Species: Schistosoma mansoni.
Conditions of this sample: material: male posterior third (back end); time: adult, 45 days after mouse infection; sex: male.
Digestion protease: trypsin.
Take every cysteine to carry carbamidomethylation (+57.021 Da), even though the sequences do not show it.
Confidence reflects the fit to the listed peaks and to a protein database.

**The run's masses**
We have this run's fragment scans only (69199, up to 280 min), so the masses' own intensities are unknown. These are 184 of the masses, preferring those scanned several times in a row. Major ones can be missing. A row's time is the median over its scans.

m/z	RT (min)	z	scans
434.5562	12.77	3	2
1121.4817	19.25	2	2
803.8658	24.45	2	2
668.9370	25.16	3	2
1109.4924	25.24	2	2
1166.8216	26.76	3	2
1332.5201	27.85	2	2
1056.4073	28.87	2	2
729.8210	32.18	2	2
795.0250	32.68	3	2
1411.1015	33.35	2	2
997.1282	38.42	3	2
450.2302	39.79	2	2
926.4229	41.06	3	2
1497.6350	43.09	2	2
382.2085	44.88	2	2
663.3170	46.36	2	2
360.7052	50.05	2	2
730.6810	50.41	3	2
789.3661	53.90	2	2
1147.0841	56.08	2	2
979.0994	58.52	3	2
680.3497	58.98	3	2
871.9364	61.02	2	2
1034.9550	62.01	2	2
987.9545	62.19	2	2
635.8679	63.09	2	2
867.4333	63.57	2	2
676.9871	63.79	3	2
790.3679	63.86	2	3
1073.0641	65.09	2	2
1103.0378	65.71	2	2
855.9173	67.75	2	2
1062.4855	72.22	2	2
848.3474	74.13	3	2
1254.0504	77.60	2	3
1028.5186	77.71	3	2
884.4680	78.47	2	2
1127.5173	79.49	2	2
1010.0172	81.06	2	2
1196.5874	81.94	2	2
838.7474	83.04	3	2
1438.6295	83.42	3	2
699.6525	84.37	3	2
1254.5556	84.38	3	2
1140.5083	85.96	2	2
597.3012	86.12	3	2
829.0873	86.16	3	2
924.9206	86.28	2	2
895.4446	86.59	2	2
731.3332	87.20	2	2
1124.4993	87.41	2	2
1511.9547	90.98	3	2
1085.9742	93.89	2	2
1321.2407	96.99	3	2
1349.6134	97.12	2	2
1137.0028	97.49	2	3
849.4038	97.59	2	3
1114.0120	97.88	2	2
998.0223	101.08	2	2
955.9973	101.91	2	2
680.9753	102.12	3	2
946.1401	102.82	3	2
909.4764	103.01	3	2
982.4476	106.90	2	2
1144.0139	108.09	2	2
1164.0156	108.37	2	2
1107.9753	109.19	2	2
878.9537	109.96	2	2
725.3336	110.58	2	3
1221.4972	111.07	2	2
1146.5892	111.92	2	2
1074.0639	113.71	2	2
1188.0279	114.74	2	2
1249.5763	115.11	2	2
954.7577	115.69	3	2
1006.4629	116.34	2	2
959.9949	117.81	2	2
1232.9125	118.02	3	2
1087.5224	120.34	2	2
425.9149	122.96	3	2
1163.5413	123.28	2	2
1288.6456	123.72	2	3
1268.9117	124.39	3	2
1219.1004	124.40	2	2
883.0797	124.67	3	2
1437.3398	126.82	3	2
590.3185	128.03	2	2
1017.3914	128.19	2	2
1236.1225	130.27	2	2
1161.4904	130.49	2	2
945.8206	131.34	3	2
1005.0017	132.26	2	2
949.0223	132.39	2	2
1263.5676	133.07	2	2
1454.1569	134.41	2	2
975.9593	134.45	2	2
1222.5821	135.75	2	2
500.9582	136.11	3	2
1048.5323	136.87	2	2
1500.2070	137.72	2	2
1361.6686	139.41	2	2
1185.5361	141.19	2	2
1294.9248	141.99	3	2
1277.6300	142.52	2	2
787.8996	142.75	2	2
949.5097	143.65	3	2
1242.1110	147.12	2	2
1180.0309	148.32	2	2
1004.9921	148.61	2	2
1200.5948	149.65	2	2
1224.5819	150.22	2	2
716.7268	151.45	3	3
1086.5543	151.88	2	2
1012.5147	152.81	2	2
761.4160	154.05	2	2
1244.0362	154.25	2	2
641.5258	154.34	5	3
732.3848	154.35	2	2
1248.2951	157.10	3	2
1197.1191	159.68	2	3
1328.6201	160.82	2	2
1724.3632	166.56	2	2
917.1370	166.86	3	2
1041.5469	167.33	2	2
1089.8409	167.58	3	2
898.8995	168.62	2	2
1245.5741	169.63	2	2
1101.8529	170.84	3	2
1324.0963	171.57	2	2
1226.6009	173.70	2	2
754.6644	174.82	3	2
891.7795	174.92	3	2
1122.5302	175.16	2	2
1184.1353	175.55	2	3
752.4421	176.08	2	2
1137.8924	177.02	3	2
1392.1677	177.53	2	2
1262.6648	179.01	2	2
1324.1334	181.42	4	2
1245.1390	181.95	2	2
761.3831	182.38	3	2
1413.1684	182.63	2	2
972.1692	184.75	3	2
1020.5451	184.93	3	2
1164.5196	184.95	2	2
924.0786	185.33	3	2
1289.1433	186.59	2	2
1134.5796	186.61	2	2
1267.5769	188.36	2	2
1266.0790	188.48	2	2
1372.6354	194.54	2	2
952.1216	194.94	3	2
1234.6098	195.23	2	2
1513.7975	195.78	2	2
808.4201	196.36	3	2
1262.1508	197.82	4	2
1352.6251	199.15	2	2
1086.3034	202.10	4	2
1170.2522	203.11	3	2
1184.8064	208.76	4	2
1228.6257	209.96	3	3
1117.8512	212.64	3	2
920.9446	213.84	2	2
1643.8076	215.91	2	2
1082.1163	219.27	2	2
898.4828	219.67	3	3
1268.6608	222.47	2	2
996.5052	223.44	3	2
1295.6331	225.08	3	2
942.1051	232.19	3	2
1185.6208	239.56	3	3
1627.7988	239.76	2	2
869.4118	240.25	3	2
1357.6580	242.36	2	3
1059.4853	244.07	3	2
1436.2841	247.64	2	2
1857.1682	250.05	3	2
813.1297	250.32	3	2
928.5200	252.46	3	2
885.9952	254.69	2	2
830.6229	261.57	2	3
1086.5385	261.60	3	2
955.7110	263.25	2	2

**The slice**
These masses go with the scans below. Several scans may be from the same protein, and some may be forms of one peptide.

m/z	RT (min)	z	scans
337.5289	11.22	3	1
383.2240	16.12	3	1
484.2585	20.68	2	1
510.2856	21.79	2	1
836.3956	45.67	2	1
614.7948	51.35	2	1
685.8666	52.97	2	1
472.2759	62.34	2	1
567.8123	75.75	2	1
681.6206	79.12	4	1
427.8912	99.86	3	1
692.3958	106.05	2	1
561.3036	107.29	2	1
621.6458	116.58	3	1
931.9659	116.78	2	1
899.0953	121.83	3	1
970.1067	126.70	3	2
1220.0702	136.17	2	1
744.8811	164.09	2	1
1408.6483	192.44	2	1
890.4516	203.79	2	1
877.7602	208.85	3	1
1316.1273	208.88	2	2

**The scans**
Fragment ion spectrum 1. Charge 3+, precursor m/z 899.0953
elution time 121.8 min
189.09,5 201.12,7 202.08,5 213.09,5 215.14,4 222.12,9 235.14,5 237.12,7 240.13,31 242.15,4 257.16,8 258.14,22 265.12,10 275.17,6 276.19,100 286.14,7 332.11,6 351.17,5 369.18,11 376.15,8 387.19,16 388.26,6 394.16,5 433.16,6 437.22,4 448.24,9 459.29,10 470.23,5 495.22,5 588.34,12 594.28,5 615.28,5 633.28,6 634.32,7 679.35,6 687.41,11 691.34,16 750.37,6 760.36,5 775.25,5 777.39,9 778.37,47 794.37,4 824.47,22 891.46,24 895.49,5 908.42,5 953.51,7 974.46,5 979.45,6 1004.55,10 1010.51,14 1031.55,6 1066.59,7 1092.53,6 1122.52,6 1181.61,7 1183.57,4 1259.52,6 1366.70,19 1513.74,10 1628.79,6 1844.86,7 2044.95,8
Labelled peaks: y2 (275.17), y3 (388.26), y4 (459.29), y5 (588.34), y6 (687.41), y7 (824.47), y8 (953.51), y9 (1066.59), y10 (1181.61), y12 (1366.70), y13 (1513.74), y14 (1628.79), y16 (1844.86), y18 (2044.95), b2 (258.14), b3 (387.19), b6 (750.37), y2-H2O (257.16), b2-H2O (240.13), b3-H2O (369.18), b4-H2O (470.23), b5-H2O (633.28), internal SED (332.11), internal ETY-H2O (376.15), internal ETY (394.16), internal TSED (433.16), internal HVEA (437.22), internal DLEH (495.22)
Candidate peptides: {"EKETYVTSEDFGQDLEHVEALQK": "high"}

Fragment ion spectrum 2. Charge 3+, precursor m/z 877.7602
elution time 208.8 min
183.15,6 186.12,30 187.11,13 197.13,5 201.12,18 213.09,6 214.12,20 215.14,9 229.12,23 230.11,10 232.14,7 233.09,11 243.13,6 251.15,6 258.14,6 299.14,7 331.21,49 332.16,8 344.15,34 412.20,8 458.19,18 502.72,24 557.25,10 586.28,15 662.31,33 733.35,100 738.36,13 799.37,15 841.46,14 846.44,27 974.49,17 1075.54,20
Labelled peaks: y2 (232.14), y3 (331.21), y6 (662.31), y7 (733.35), y8 (846.44), y9 (974.49), y10 (1075.54), b2 (214.12), b4 (458.19), b5 (557.25), b7 (799.37), a2 (186.12), internal VE-CO (201.12), internal EL-CO (215.14), internal VE (229.12), internal TQ (230.11), internal EL (243.13), internal VED (344.15)
Candidate peptides: {"NVEDVELWLDDVETQIASEDVGR": "fairly high"}

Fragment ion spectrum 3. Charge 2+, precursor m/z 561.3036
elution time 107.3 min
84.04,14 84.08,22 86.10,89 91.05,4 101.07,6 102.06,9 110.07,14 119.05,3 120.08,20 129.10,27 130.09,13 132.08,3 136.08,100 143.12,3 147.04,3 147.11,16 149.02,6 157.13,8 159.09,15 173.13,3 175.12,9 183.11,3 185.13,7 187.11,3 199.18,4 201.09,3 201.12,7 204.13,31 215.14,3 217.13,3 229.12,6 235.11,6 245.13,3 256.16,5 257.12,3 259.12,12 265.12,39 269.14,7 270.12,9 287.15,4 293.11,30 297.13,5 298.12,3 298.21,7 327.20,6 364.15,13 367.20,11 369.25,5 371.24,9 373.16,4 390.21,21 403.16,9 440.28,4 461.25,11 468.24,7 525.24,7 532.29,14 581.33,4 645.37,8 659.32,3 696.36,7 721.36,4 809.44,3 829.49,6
Labelled peaks: y1 (147.11), y2 (204.13), y3 (390.21), y4 (461.25), y5 (532.29), y6 (645.37), y8 (829.49), b2 (293.11), b3 (364.15), y1-H2O (129.10), y1-NH3 (130.09), y2-NH3 (187.11), a2 (265.12), internal AL-CO (157.13), internal AL (185.13), internal EA (201.09), internal IAA (256.16), internal ALI (298.21), internal ALIA (369.25), Imm-E-H2O (84.04), Imm-K-NH3 (84.08), Imm-L/I (86.10), Imm-E (102.06), Imm-Y (136.08), Imm-W (159.09)
Candidate peptides: {"YEALIAAWGK": "high"}

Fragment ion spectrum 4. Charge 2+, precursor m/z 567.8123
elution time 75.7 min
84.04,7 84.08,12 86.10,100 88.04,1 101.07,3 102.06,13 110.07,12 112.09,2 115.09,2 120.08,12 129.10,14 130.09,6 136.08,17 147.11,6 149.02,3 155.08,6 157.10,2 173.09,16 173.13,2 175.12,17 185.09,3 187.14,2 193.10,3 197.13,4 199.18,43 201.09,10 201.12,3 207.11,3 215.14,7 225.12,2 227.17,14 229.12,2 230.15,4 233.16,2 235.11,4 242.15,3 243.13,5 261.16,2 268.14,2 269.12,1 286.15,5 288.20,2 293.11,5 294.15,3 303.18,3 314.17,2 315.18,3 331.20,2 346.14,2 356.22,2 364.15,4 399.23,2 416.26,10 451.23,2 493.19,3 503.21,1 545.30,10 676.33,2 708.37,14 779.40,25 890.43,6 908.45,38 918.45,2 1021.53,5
Labelled peaks: y1 (175.12), y2 (303.18), y3 (416.26), y4 (545.30), y5 (708.37), y6 (779.40), y7 (908.45), y8 (1021.53), b2 (227.17), b3 (356.22), y2-NH3 (286.15), y3-NH3 (399.23), y7-H2O (890.43), a2 (199.18), internal EA-CO (173.09), internal EA (201.09), internal AY-CO (207.11), internal LE-CO (215.14), internal LE-H2O (225.12), internal AY (235.11), internal IQ (242.15), internal LE (243.13), internal YE (293.11), internal LEA (314.17), internal EAY-H2O (346.14), internal EAY (364.15), internal EAYE (493.19), Imm-E-H2O (84.04), Imm-L/I (86.10), Imm-Q (101.07), Imm-E (102.06), Imm-R-NH3 (112.09), Imm-Y (136.08)
Candidate peptides: {"LLEAYEIQR": "high"}

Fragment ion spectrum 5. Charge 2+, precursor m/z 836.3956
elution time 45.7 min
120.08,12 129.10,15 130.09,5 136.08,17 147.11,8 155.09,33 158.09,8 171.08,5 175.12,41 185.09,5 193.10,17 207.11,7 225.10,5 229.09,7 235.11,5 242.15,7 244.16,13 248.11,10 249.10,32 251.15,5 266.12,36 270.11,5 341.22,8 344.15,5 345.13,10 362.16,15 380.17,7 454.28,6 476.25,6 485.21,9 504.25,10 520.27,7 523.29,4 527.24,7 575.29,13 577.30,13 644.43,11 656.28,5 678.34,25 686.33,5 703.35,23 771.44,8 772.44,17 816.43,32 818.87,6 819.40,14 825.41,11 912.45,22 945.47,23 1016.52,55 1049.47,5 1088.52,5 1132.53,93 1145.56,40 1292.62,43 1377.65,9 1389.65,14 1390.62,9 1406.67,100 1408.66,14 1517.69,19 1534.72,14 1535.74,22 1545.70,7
Labelled peaks: y1 (175.12), y4 (504.25), y5 (575.29), y6 (703.35), y7 (816.43), y8 (945.47), y9 (1016.52), y10 (1145.56), y11 (1292.62), y12 (1406.67), y13 (1534.72), b2 (266.12), b3 (380.17), b4 (527.24), b5 (656.28), y1-NH3 (158.09), y6-NH3 (686.33), y12-NH3 (1389.65), y13-NH3 (1517.69), b2-H2O (248.11), b2-NH3 (249.10), b3-H2O (362.16), internal IQ (242.15), Imm-F (120.08)
Candidate peptides: {"HQNFEAEIQANQSR": "high"}

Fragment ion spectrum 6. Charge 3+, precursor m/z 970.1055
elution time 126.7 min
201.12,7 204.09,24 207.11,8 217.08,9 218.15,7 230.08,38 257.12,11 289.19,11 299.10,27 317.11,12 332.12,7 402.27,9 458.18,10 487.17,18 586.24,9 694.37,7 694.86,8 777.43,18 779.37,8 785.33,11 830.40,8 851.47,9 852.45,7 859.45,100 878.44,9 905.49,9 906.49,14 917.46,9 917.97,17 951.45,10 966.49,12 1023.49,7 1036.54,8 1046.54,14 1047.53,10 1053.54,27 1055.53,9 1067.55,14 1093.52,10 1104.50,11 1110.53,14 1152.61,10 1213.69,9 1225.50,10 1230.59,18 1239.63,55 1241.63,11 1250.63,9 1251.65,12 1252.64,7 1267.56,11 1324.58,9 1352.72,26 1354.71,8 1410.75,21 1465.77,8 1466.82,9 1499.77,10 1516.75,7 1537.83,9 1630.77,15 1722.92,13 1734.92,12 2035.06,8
Labelled peaks: y2 (218.15), y3 (289.19), y4 (402.27), y9 (859.45), y12 (1152.61), y13 (1239.63), y14 (1352.72), b2 (230.08), b3 (317.11), y2-NH3 (201.12), b3-H2O (299.10), internal GQA (257.12)
Candidate peptides: {"NDSFDTCMSEGQALISVGHPSSGEIAAK": "fairly high"}

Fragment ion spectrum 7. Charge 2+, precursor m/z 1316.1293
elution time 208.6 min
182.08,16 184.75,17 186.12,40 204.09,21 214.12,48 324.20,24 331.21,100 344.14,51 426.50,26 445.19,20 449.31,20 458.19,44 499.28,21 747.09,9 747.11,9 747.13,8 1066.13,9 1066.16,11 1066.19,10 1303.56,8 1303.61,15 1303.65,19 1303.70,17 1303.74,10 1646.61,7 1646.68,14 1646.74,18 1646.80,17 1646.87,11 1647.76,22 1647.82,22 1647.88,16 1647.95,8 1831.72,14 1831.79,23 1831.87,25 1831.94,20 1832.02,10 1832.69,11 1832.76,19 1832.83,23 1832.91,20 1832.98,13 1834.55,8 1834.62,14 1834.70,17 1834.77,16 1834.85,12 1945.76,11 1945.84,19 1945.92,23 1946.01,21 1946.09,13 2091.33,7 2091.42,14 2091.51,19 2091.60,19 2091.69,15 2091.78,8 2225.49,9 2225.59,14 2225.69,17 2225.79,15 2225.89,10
The same neutral mass as scan 2, at another charge and at about the same time. Recurring here: scan 2's b2, b4 and y3.
Labelled peaks: y3 (331.21), y12 (1303.65), y15 (1646.80), y16 (1832.83), y17 (1945.92), b2 (214.12), b4 (458.19), a2 (186.12), y15 13C (1647.82)
Candidate peptides: {"NVEDVELWLDDVETQIASEDVGR": "fairly high"}

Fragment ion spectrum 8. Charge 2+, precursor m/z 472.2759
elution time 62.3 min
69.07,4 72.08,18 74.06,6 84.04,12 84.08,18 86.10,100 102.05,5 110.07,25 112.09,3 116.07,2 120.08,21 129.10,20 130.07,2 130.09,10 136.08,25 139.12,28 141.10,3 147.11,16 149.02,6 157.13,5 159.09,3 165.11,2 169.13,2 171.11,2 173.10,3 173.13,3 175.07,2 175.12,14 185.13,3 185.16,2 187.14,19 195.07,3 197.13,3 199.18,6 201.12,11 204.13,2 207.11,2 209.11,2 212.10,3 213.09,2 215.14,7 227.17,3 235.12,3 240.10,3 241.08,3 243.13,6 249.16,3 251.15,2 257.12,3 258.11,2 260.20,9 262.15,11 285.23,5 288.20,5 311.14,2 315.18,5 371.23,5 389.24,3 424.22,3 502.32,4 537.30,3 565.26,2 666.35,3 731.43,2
Labelled peaks: y1 (147.11), y2 (260.20), y4 (502.32), b2 (258.11), y1-H2O (129.10), y1-NH3 (130.09), y3-H2O (371.23), b2-H2O (240.10), b2-NH3 (241.08), b3-H2O (311.14), b4-H2O (424.22), b5-H2O (537.30), b6-H2O (666.35), Imm-E-H2O (84.04), Imm-K-NH3 (84.08), Imm-L/I (86.10), Imm-E (102.05)
Candidate peptides: {"QEALLEIK": "high"}

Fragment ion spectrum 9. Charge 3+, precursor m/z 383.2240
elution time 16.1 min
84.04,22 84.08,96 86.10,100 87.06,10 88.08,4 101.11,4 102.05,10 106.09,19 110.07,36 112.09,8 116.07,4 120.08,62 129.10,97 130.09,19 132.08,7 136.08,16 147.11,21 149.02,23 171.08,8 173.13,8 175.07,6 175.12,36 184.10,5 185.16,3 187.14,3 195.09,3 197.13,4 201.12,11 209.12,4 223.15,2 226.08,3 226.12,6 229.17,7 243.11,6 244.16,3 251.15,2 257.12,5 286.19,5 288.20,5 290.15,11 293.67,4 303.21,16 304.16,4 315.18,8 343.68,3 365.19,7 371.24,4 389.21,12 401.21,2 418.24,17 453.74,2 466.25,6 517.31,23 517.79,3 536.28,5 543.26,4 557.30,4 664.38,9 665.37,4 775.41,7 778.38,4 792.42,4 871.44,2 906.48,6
Labelled peaks: y1 (147.11), y2 (303.21), y3 (418.24), y4 (517.31), y5 (664.38), y6 (792.42), y7 (906.48), y7^2+ (453.74), y8^2+ (517.79), y1-H2O (129.10), y1-NH3 (130.09), y2-NH3 (286.19), y3-NH3 (401.21), y6-NH3 (775.41), Imm-Q-NH3 (84.04), Imm-K-NH3 (84.08), Imm-L/I (86.10), Imm-N (87.06), Imm-K (101.11), Imm-R-NH3 (112.09), Imm-F (120.08)
Candidate peptides: {"LKNQFVDRK": "high"}

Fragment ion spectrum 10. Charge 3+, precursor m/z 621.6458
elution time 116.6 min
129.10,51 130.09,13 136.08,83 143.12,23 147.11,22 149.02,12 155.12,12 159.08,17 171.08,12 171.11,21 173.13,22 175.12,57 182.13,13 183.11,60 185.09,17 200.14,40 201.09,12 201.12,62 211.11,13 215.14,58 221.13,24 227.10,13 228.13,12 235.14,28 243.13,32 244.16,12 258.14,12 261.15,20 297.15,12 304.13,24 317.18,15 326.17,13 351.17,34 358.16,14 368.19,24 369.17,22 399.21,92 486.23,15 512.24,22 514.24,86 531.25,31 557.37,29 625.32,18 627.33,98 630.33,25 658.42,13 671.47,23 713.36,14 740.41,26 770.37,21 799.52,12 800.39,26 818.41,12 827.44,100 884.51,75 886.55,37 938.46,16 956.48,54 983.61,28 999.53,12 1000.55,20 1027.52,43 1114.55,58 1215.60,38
Labelled peaks: y1 (175.12), y3 (399.21), y4 (514.24), y5 (627.33), y6 (740.41), y7 (827.44), y8 (956.48), y9 (1027.52), y10 (1114.55), y11 (1215.60), y15^2+ (818.41), b2 (228.13), y8-H2O (938.46), b2-NH3 (211.11), b4-H2O (368.19), b4-NH3 (369.17), b5-H2O (531.25), b6-H2O (630.33), a2 (200.14), internal GT (159.08), internal VT-CO (173.13), internal VT-H2O (183.11), internal AE (201.09), internal VT (201.12), internal VGT (258.14), Imm-Y (136.08)
Candidate peptides: {"QVGTYVTSAESLLDSHR": "high"}

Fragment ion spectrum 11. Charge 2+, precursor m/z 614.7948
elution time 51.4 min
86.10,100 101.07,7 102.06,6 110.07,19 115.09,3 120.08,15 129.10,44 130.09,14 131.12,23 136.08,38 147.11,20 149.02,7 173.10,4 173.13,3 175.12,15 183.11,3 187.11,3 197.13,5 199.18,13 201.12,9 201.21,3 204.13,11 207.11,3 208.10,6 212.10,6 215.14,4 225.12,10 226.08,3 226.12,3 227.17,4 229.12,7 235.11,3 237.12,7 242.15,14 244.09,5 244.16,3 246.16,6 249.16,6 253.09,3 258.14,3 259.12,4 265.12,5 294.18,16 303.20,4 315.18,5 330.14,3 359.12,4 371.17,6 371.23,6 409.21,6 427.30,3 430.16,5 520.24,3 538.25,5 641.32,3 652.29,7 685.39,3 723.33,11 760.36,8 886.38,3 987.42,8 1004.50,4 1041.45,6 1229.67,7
Labelled peaks: y1 (147.11), y2 (294.18), y3 (409.21), y4 (538.25), y5 (652.29), y6 (723.33), b2 (242.15), y1-H2O (129.10), y1-NH3 (130.09), y4-H2O (520.24), b2-NH3 (225.12), internal YA-CO (207.11), internal NE-H2O (226.08), internal YA (235.11), internal TY-CO (237.12), internal NE (244.09), internal TY (265.12), internal NED (359.12), internal ANED (430.16), Imm-L/I (86.10), Imm-Q (101.07), Imm-E (102.06), Imm-F (120.08), Imm-Y (136.08)
Candidate peptides: {"LQTYANEDFK": "high"}

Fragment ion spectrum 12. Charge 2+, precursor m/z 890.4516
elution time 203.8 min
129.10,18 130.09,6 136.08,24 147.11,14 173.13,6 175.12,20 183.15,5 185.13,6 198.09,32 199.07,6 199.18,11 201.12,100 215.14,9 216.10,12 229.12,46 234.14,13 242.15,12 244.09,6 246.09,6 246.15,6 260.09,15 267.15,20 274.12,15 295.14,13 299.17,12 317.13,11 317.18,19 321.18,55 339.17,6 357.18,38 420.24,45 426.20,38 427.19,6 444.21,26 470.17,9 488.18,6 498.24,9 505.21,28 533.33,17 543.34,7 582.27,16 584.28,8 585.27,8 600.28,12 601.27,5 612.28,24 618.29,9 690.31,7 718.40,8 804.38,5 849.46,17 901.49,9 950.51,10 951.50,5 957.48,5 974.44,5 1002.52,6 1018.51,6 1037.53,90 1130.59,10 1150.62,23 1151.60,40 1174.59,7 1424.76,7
Labelled peaks: y1 (147.11), y2 (234.14), y3 (321.18), y4 (420.24), y5 (533.33), y7 (718.40), y8 (849.46), y9 (950.51), y10 (1037.53), y11 (1150.62), b2 (229.12), b3 (357.18), b4 (444.21), y1-H2O (129.10), y1-NH3 (130.09), b3-H2O (339.17), b4-H2O (426.20), b4-NH3 (427.19), b5-H2O (612.28), a2 (201.12), internal AL (185.13), internal QS-H2O (198.09), internal QS (216.10), internal LQ (242.15), internal MN (246.09), internal SW (274.12), internal NAL (299.17), internal MNA (317.13)
Candidate peptides: {"DLQSWISTMNALVSSK": "high"}

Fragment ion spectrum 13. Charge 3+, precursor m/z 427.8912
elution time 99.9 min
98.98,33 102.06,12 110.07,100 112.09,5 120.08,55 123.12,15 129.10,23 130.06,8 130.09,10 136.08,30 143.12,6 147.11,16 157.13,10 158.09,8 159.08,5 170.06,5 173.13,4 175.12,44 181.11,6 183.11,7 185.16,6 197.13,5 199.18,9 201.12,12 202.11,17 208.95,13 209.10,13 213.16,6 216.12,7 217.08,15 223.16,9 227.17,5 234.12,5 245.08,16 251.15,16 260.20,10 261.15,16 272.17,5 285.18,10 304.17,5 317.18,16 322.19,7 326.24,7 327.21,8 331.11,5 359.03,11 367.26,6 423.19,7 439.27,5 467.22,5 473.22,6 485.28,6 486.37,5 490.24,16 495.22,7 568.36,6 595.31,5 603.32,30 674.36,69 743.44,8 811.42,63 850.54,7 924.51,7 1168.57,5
Labelled peaks: y1 (175.12), y3 (490.24), y4 (603.32), y5 (674.36), y6 (811.42), y7 (924.51), y9 (1168.57), y1-NH3 (158.09), y3-NH3 (473.22), a2 (201.12), internal LHA (322.19), internal DELH (495.22), Imm-E (102.06), Imm-H (110.07), Imm-R-NH3 (112.09)
Candidate peptides: {"LDELHALWER": "high"}

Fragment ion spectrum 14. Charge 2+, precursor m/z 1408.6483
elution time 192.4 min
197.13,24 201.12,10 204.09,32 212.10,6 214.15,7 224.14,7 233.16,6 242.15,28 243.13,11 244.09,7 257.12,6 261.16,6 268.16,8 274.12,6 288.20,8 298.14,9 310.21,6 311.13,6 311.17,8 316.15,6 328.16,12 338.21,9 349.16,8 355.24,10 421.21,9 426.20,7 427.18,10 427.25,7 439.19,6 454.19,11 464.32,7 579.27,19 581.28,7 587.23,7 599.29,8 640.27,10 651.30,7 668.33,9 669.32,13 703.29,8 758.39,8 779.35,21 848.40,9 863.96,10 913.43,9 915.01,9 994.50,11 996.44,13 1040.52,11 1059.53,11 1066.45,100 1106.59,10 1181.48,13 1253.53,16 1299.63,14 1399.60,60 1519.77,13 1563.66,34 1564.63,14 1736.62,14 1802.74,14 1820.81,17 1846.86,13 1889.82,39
Labelled peaks: y4 (579.27), y6 (779.35), y9 (1066.45), y10 (1181.48), y12 (1399.60), y16 (1889.82), b2 (242.15), b3 (355.24), b2-H2O (224.14), b3-NH3 (338.21), b6-H2O (668.33), b6-NH3 (669.32), a2 (214.15), internal QAQ (328.16)
Candidate peptides: {"QLLEDSLQAQQYFADASEAESWMR": "fairly high"}

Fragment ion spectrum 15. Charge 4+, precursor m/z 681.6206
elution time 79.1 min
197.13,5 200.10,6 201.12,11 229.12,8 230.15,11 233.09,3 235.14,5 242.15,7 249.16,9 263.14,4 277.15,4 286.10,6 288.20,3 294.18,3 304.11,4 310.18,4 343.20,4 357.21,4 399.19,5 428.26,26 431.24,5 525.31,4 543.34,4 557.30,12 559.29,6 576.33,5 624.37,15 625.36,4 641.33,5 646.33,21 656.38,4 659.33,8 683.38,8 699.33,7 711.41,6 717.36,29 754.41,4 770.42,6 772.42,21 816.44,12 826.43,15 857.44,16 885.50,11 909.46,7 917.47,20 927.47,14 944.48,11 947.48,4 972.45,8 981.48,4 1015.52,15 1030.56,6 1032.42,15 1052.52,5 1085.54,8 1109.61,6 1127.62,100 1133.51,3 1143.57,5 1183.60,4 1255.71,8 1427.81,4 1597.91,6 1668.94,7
Labelled peaks: y3 (431.24), y4 (559.29), y5 (646.33), y6 (717.36), y7 (816.44), y8 (917.47), y9 (1030.56), y10 (1127.62), y11 (1255.71), y13 (1427.81), y15 (1597.91), y16 (1668.94), b3 (357.21), b4 (428.26), b5 (525.31), b6 (624.37), b7 (711.41), b8 (826.43), b9 (927.47), b12 (1183.60), y10-H2O (1109.61), b9-H2O (909.46), internal PV (197.13), internal QA (200.10), internal TV (201.12), internal VE (229.12), internal TK (230.15), internal AGL (242.15), internal GLAT (343.20), internal PVSD (399.19)
Candidate peptides: {"KVEAPVSDTQAGLATKPLTVASQQQR": "high"}

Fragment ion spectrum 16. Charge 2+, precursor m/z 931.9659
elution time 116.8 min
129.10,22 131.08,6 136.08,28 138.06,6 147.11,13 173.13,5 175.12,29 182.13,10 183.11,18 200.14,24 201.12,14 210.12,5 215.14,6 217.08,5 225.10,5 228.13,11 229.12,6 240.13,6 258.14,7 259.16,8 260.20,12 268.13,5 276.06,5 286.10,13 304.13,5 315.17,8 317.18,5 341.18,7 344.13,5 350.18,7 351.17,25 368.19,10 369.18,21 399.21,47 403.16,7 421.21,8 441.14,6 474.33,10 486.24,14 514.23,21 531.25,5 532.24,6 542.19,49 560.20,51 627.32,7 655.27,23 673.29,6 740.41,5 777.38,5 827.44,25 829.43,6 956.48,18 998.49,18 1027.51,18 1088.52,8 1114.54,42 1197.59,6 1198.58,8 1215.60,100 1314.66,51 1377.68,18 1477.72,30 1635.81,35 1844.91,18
Same neutral mass as scan 10, at another charge and at about the same time. Recurring here: that scan's y4, y5, y6, y7, y8, y9, y10 and y11.
Labelled peaks: y1 (175.12), y3 (399.21), y4 (514.23), y5 (627.32), y6 (740.41), y7 (827.44), y8 (956.48), y9 (1027.51), y10 (1114.54), y11 (1215.60), y12 (1314.66), y13 (1477.72), y15 (1635.81), b2 (228.13), y11-H2O (1197.59), y11-NH3 (1198.58), b2-H2O (210.12), b3-NH3 (268.13), b4-H2O (368.19), b4-NH3 (369.18), b5-H2O (531.25), b5-NH3 (532.24), a2 (200.14), internal VT-CO (173.13), internal VT-H2O (183.11), internal VT (201.12), internal ES (217.08), internal SH (225.10), internal LD (229.12), internal VGT-H2O (240.13), internal VGT (258.14), internal VGTY (421.21), Imm-Y (136.08)
Candidate peptides: {"QVGTYVTSAESLLDSHR": "high"}

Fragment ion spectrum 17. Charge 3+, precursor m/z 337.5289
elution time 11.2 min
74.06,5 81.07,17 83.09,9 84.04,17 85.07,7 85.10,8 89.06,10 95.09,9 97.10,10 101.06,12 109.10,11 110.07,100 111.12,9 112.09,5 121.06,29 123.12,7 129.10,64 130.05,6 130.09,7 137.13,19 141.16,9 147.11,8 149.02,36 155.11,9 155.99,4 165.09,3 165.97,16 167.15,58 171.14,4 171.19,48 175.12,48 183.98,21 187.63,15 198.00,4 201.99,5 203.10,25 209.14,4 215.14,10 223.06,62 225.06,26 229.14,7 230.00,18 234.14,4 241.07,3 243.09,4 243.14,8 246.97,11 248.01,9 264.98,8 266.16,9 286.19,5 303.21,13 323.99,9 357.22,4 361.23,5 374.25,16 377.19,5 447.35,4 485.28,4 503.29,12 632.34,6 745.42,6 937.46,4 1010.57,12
Labelled peaks: y1 (175.12), y2 (303.21), y3 (374.25), y3^2+ (187.63), y4 (503.29), y5 (632.34), y6 (745.42), b2 (266.16), y2-NH3 (286.19), y3-NH3 (357.22), y4-H2O (485.28), y4-H2O^2+ (243.14), b3-H2O (361.23), prec (1010.57), Imm-E-H2O (84.04), Imm-H (110.07), Imm-R-NH3 (112.09)
Candidate peptides: {"HKLEEAKR": "high"}

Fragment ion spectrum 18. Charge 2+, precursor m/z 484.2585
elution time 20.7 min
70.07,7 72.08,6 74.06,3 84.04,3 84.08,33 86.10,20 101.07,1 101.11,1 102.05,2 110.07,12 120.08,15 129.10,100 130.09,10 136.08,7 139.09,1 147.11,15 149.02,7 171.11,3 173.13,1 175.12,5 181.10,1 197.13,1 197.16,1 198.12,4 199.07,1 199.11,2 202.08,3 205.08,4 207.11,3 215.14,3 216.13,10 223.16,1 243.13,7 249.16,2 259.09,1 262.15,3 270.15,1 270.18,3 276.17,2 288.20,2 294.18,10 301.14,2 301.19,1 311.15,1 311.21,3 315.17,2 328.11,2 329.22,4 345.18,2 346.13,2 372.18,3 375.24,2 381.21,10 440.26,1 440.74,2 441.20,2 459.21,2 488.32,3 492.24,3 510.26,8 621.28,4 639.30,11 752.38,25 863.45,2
Labelled peaks: y1 (147.11), y2 (294.18), y3 (381.21), y4 (510.26), y5 (639.30), y6 (752.38), y7^2+ (440.74), b2 (216.13), b3 (329.22), y1-H2O (129.10), y1-NH3 (130.09), y2-H2O (276.17), y4-H2O (492.24), y5-H2O (621.28), y5-H2O^2+ (311.15), y7-NH3 (863.45), b2-H2O (198.12), b2-NH3 (199.11), b3-H2O (311.21), internal EES-H2O (328.11), internal EES (346.13), internal LEE (372.18), internal LEES (459.21), Imm-E-H2O (84.04), Imm-K-NH3 (84.08), Imm-L/I (86.10), Imm-K (101.11), Imm-E (102.05), Imm-F (120.08)
Candidate peptides: {"SKLEESFK": "high"}

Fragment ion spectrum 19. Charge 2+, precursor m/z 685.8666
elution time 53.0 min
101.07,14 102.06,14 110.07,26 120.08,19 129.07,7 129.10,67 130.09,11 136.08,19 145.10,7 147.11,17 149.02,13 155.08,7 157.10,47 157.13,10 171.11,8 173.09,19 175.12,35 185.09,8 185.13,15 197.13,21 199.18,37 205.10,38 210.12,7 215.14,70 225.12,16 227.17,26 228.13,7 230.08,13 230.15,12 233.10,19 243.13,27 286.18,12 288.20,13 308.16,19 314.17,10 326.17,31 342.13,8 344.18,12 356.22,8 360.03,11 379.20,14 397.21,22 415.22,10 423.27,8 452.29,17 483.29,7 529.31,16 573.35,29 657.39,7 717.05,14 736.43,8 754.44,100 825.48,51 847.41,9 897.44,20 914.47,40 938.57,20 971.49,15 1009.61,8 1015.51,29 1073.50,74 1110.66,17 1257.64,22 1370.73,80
Labelled peaks: y1 (175.12), y4 (573.35), y7 (914.47), y8 (1015.51), y10 (1257.64), b2 (227.17), b3 (356.22), y7-NH3 (897.44), a2 (199.18), prec (1370.73), Imm-E (102.06)
Candidate peptides: {"ILETPEDIRER": "high"}

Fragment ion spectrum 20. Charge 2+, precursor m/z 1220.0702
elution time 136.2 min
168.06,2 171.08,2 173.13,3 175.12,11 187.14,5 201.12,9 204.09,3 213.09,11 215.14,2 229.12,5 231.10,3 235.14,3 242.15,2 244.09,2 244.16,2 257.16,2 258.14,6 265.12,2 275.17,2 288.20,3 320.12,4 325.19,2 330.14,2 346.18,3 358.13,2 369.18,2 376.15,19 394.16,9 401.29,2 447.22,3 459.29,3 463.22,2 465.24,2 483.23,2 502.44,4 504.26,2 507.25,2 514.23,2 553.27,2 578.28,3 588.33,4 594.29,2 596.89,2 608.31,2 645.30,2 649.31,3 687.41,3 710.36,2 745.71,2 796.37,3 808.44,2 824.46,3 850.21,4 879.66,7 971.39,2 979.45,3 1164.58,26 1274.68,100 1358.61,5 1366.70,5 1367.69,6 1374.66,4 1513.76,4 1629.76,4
Labelled peaks: y2 (275.17), y4 (459.29), y5 (588.33), y6 (687.41), y7 (824.46), y12 (1366.70), y13 (1513.76), b2 (231.10), b3 (394.16), b5 (594.29), y2-H2O (257.16), y2-NH3 (258.14), y10-NH3 (1164.58), b2-H2O (213.09), b3-H2O (376.15), internal DFG (320.12), internal TYVT (465.24), y12 13C (1367.69)
Candidate peptides: {"ETYVTSEDFGQDLEHVEALQK at M+1": "high"}

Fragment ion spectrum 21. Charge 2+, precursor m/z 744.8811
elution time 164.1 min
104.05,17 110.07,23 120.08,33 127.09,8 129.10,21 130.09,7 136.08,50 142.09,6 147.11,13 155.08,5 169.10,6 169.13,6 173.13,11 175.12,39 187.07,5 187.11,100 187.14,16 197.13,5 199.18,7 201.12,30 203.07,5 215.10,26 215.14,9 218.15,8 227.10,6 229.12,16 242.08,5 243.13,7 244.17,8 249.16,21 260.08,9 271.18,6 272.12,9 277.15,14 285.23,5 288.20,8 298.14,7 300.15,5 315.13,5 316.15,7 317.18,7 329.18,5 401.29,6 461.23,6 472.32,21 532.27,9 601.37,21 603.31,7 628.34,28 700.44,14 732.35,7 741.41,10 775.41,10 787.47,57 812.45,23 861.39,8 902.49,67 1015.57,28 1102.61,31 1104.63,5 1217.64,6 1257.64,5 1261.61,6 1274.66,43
Labelled peaks: y1 (175.12), y2 (288.20), y3 (401.29), y4 (472.32), y5 (601.37), y6 (700.44), y7 (787.47), y8 (902.49), y9 (1015.57), y10 (1102.61), y11 (1217.64), y12 (1274.66), b2 (215.10), b3 (272.12), y2-NH3 (271.18), y12-NH3 (1257.64), a2 (187.11), internal SL-CO (173.13), internal SL (201.12), internal DS (203.07), internal LD (229.12), internal DSL-H2O (298.14), internal VEA (300.15), internal DSL (316.15)
Candidate peptides: {"DVGDSLDSVEALIR": "high"}
Likely also present: KLEADLAAMQADLEEAANEAK/3 at m/z 744.37, with y1 (147.11), y2 (218.15), y4 (461.23), y5 (532.27), y6 (603.31), y7 (732.35), b7 (741.41), b8 (812.45), y8 (861.39)

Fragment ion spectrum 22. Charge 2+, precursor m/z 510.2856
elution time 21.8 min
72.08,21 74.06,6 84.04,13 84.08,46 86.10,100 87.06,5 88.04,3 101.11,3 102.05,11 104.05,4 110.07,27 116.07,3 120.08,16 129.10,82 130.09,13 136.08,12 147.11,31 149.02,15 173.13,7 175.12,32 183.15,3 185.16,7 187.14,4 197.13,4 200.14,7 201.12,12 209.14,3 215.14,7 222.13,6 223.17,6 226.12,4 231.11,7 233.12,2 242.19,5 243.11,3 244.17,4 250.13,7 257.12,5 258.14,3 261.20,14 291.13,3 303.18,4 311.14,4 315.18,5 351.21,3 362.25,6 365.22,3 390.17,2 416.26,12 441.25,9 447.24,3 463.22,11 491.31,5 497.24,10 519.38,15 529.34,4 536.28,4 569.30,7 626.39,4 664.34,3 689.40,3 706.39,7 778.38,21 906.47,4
Against scan 9, the neutral mass is about 128.09 Da lighter. Shifted by that mass: that scan's y2 to 175.12 (y1 here), y5 to 536.28 (y4 here), y6 to 664.34 (y5 here), y7 to 778.38 (y6 here).
Labelled peaks: y1 (175.12), y4 (536.28), y5 (664.34), y6 (778.38), y7 (906.47), b2 (242.19), internal NQF (390.17), Imm-V (72.08), Imm-Q-NH3 (84.04), Imm-K-NH3 (84.08), Imm-L/I (86.10), Imm-N (87.06), Imm-D (88.04), Imm-K (101.11), Imm-F (120.08)
Candidate peptides: {"LKNQFVDR": "high"}

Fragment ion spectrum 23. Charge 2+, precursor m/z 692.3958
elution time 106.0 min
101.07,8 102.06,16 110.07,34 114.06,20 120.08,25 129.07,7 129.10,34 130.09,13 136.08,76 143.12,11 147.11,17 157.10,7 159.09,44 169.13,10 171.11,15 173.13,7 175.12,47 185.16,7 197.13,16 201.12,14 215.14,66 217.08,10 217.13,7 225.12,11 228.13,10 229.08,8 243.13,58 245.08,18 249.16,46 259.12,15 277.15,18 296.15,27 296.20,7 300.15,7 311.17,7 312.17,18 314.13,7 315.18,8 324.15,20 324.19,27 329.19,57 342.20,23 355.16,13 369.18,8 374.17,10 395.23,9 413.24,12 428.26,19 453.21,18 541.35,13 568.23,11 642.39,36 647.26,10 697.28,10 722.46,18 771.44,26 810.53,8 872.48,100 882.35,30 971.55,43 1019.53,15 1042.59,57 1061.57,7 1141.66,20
Labelled peaks: y1 (175.12), y3 (329.19), y4 (428.26), y5 (541.35), y6 (642.39), y7 (771.44), y8 (872.48), y9 (971.55), y10 (1042.59), y11 (1141.66), b2 (243.13), b3 (342.20), b4 (413.24), y3-NH3 (312.17), b2-H2O (225.12), b3-H2O (324.19), b4-H2O (395.23), a1 (102.06), a2 (215.14), internal VA-CO (143.12), internal VP-CO (169.13), internal VA (171.11), internal VT-CO (173.13), internal VP (197.13), internal VT (201.12)
Candidate peptides: {"ELVAVTETIVPGR": "high"}
Likely also present: KPVNLGLWDTAGQEDYDR/3 at m/z 693.00, with y3 (453.21), y4 (568.23), y5 (697.28), b7 (722.46), y7 (882.35)

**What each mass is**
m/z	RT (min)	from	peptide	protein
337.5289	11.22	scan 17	HKLEEAKR	Spectrin alpha chain (A0A5K4F8H0)
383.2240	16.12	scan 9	LKNQFVDRK	Spectrin alpha chain (A0A5K4F8H0)
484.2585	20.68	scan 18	SKLEESFK	Spectrin alpha chain (A0A5K4F8H0)
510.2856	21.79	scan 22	LKNQFVDR	Spectrin alpha chain (A0A5K4F8H0)
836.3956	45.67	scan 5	HQNFEAEIQANQSR	Spectrin alpha chain (A0A5K4F8H0)
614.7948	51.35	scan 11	LQTYANEDFK	Spectrin alpha chain (A0A5K4F8H0)
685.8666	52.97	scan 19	ILETPEDIRER	Spectrin alpha chain (A0A5K4F8H0)
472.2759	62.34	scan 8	QEALLEIK	Spectrin alpha chain (A0A5K4F8H0)
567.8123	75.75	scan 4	LLEAYEIQR	Spectrin alpha chain (A0A5K4F8H0)
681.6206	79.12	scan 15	KVEAPVSDTQAGLATKPLTVASQQQR	Spectrin alpha chain (A0A5K4F8H0)
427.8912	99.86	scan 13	LDELHALWER	Spectrin alpha chain (A0A5K4F8H0)
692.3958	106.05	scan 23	ELVAVTETIVPGR	Spectrin alpha chain (A0A5K4F8H0)
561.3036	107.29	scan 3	YEALIAAWGK	Spectrin alpha chain (A0A5K4F8H0)
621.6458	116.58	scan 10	QVGTYVTSAESLLDSHR	Spectrin alpha chain (A0A5K4F8H0)
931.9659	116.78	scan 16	QVGTYVTSAESLLDSHR	Spectrin alpha chain (A0A5K4F8H0)
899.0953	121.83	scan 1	EKETYVTSEDFGQDLEHVEALQK	Spectrin alpha chain (A0A5K4F8H0)
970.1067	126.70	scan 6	NDSFDTCMSEGQALISVGHPSSGEIAAK	Spectrin alpha chain (A0A5K4F8H0)
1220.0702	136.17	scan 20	ETYVTSEDFGQDLEHVEALQK at M+1	Spectrin alpha chain (A0A5K4F8H0)
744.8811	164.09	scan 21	DVGDSLDSVEALIR	Spectrin alpha chain (A0A5K4F8H0)
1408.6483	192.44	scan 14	QLLEDSLQAQQYFADASEAESWMR	Spectrin alpha chain (A0A5K4F8H0)
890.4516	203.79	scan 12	DLQSWISTMNALVSSK	Spectrin alpha chain (A0A5K4F8H0)
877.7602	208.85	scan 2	NVEDVELWLDDVETQIASEDVGR	Spectrin alpha chain (A0A5K4F8H0)
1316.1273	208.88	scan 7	NVEDVELWLDDVETQIASEDVGR	Spectrin alpha chain (A0A5K4F8H0)

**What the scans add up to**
- Scans 1, 2, 3, 4, 5, 6, 7, 8, 9, 10, 11, 12, 13, 14, 15, 16, 17, 18, 19, 20, 21, 22 and 23: 21 peptides of Spectrin alpha chain (A0A5K4F8H0). These scans cover residues 10-20, 40-47, 66-75, 126-135, 169-191, 253-261, 338-364, 416-443, 488-509, 616-629, 688-710, 886-909, 1024-1049, 1092-1104 and 1297-1329 of its 2413 residues.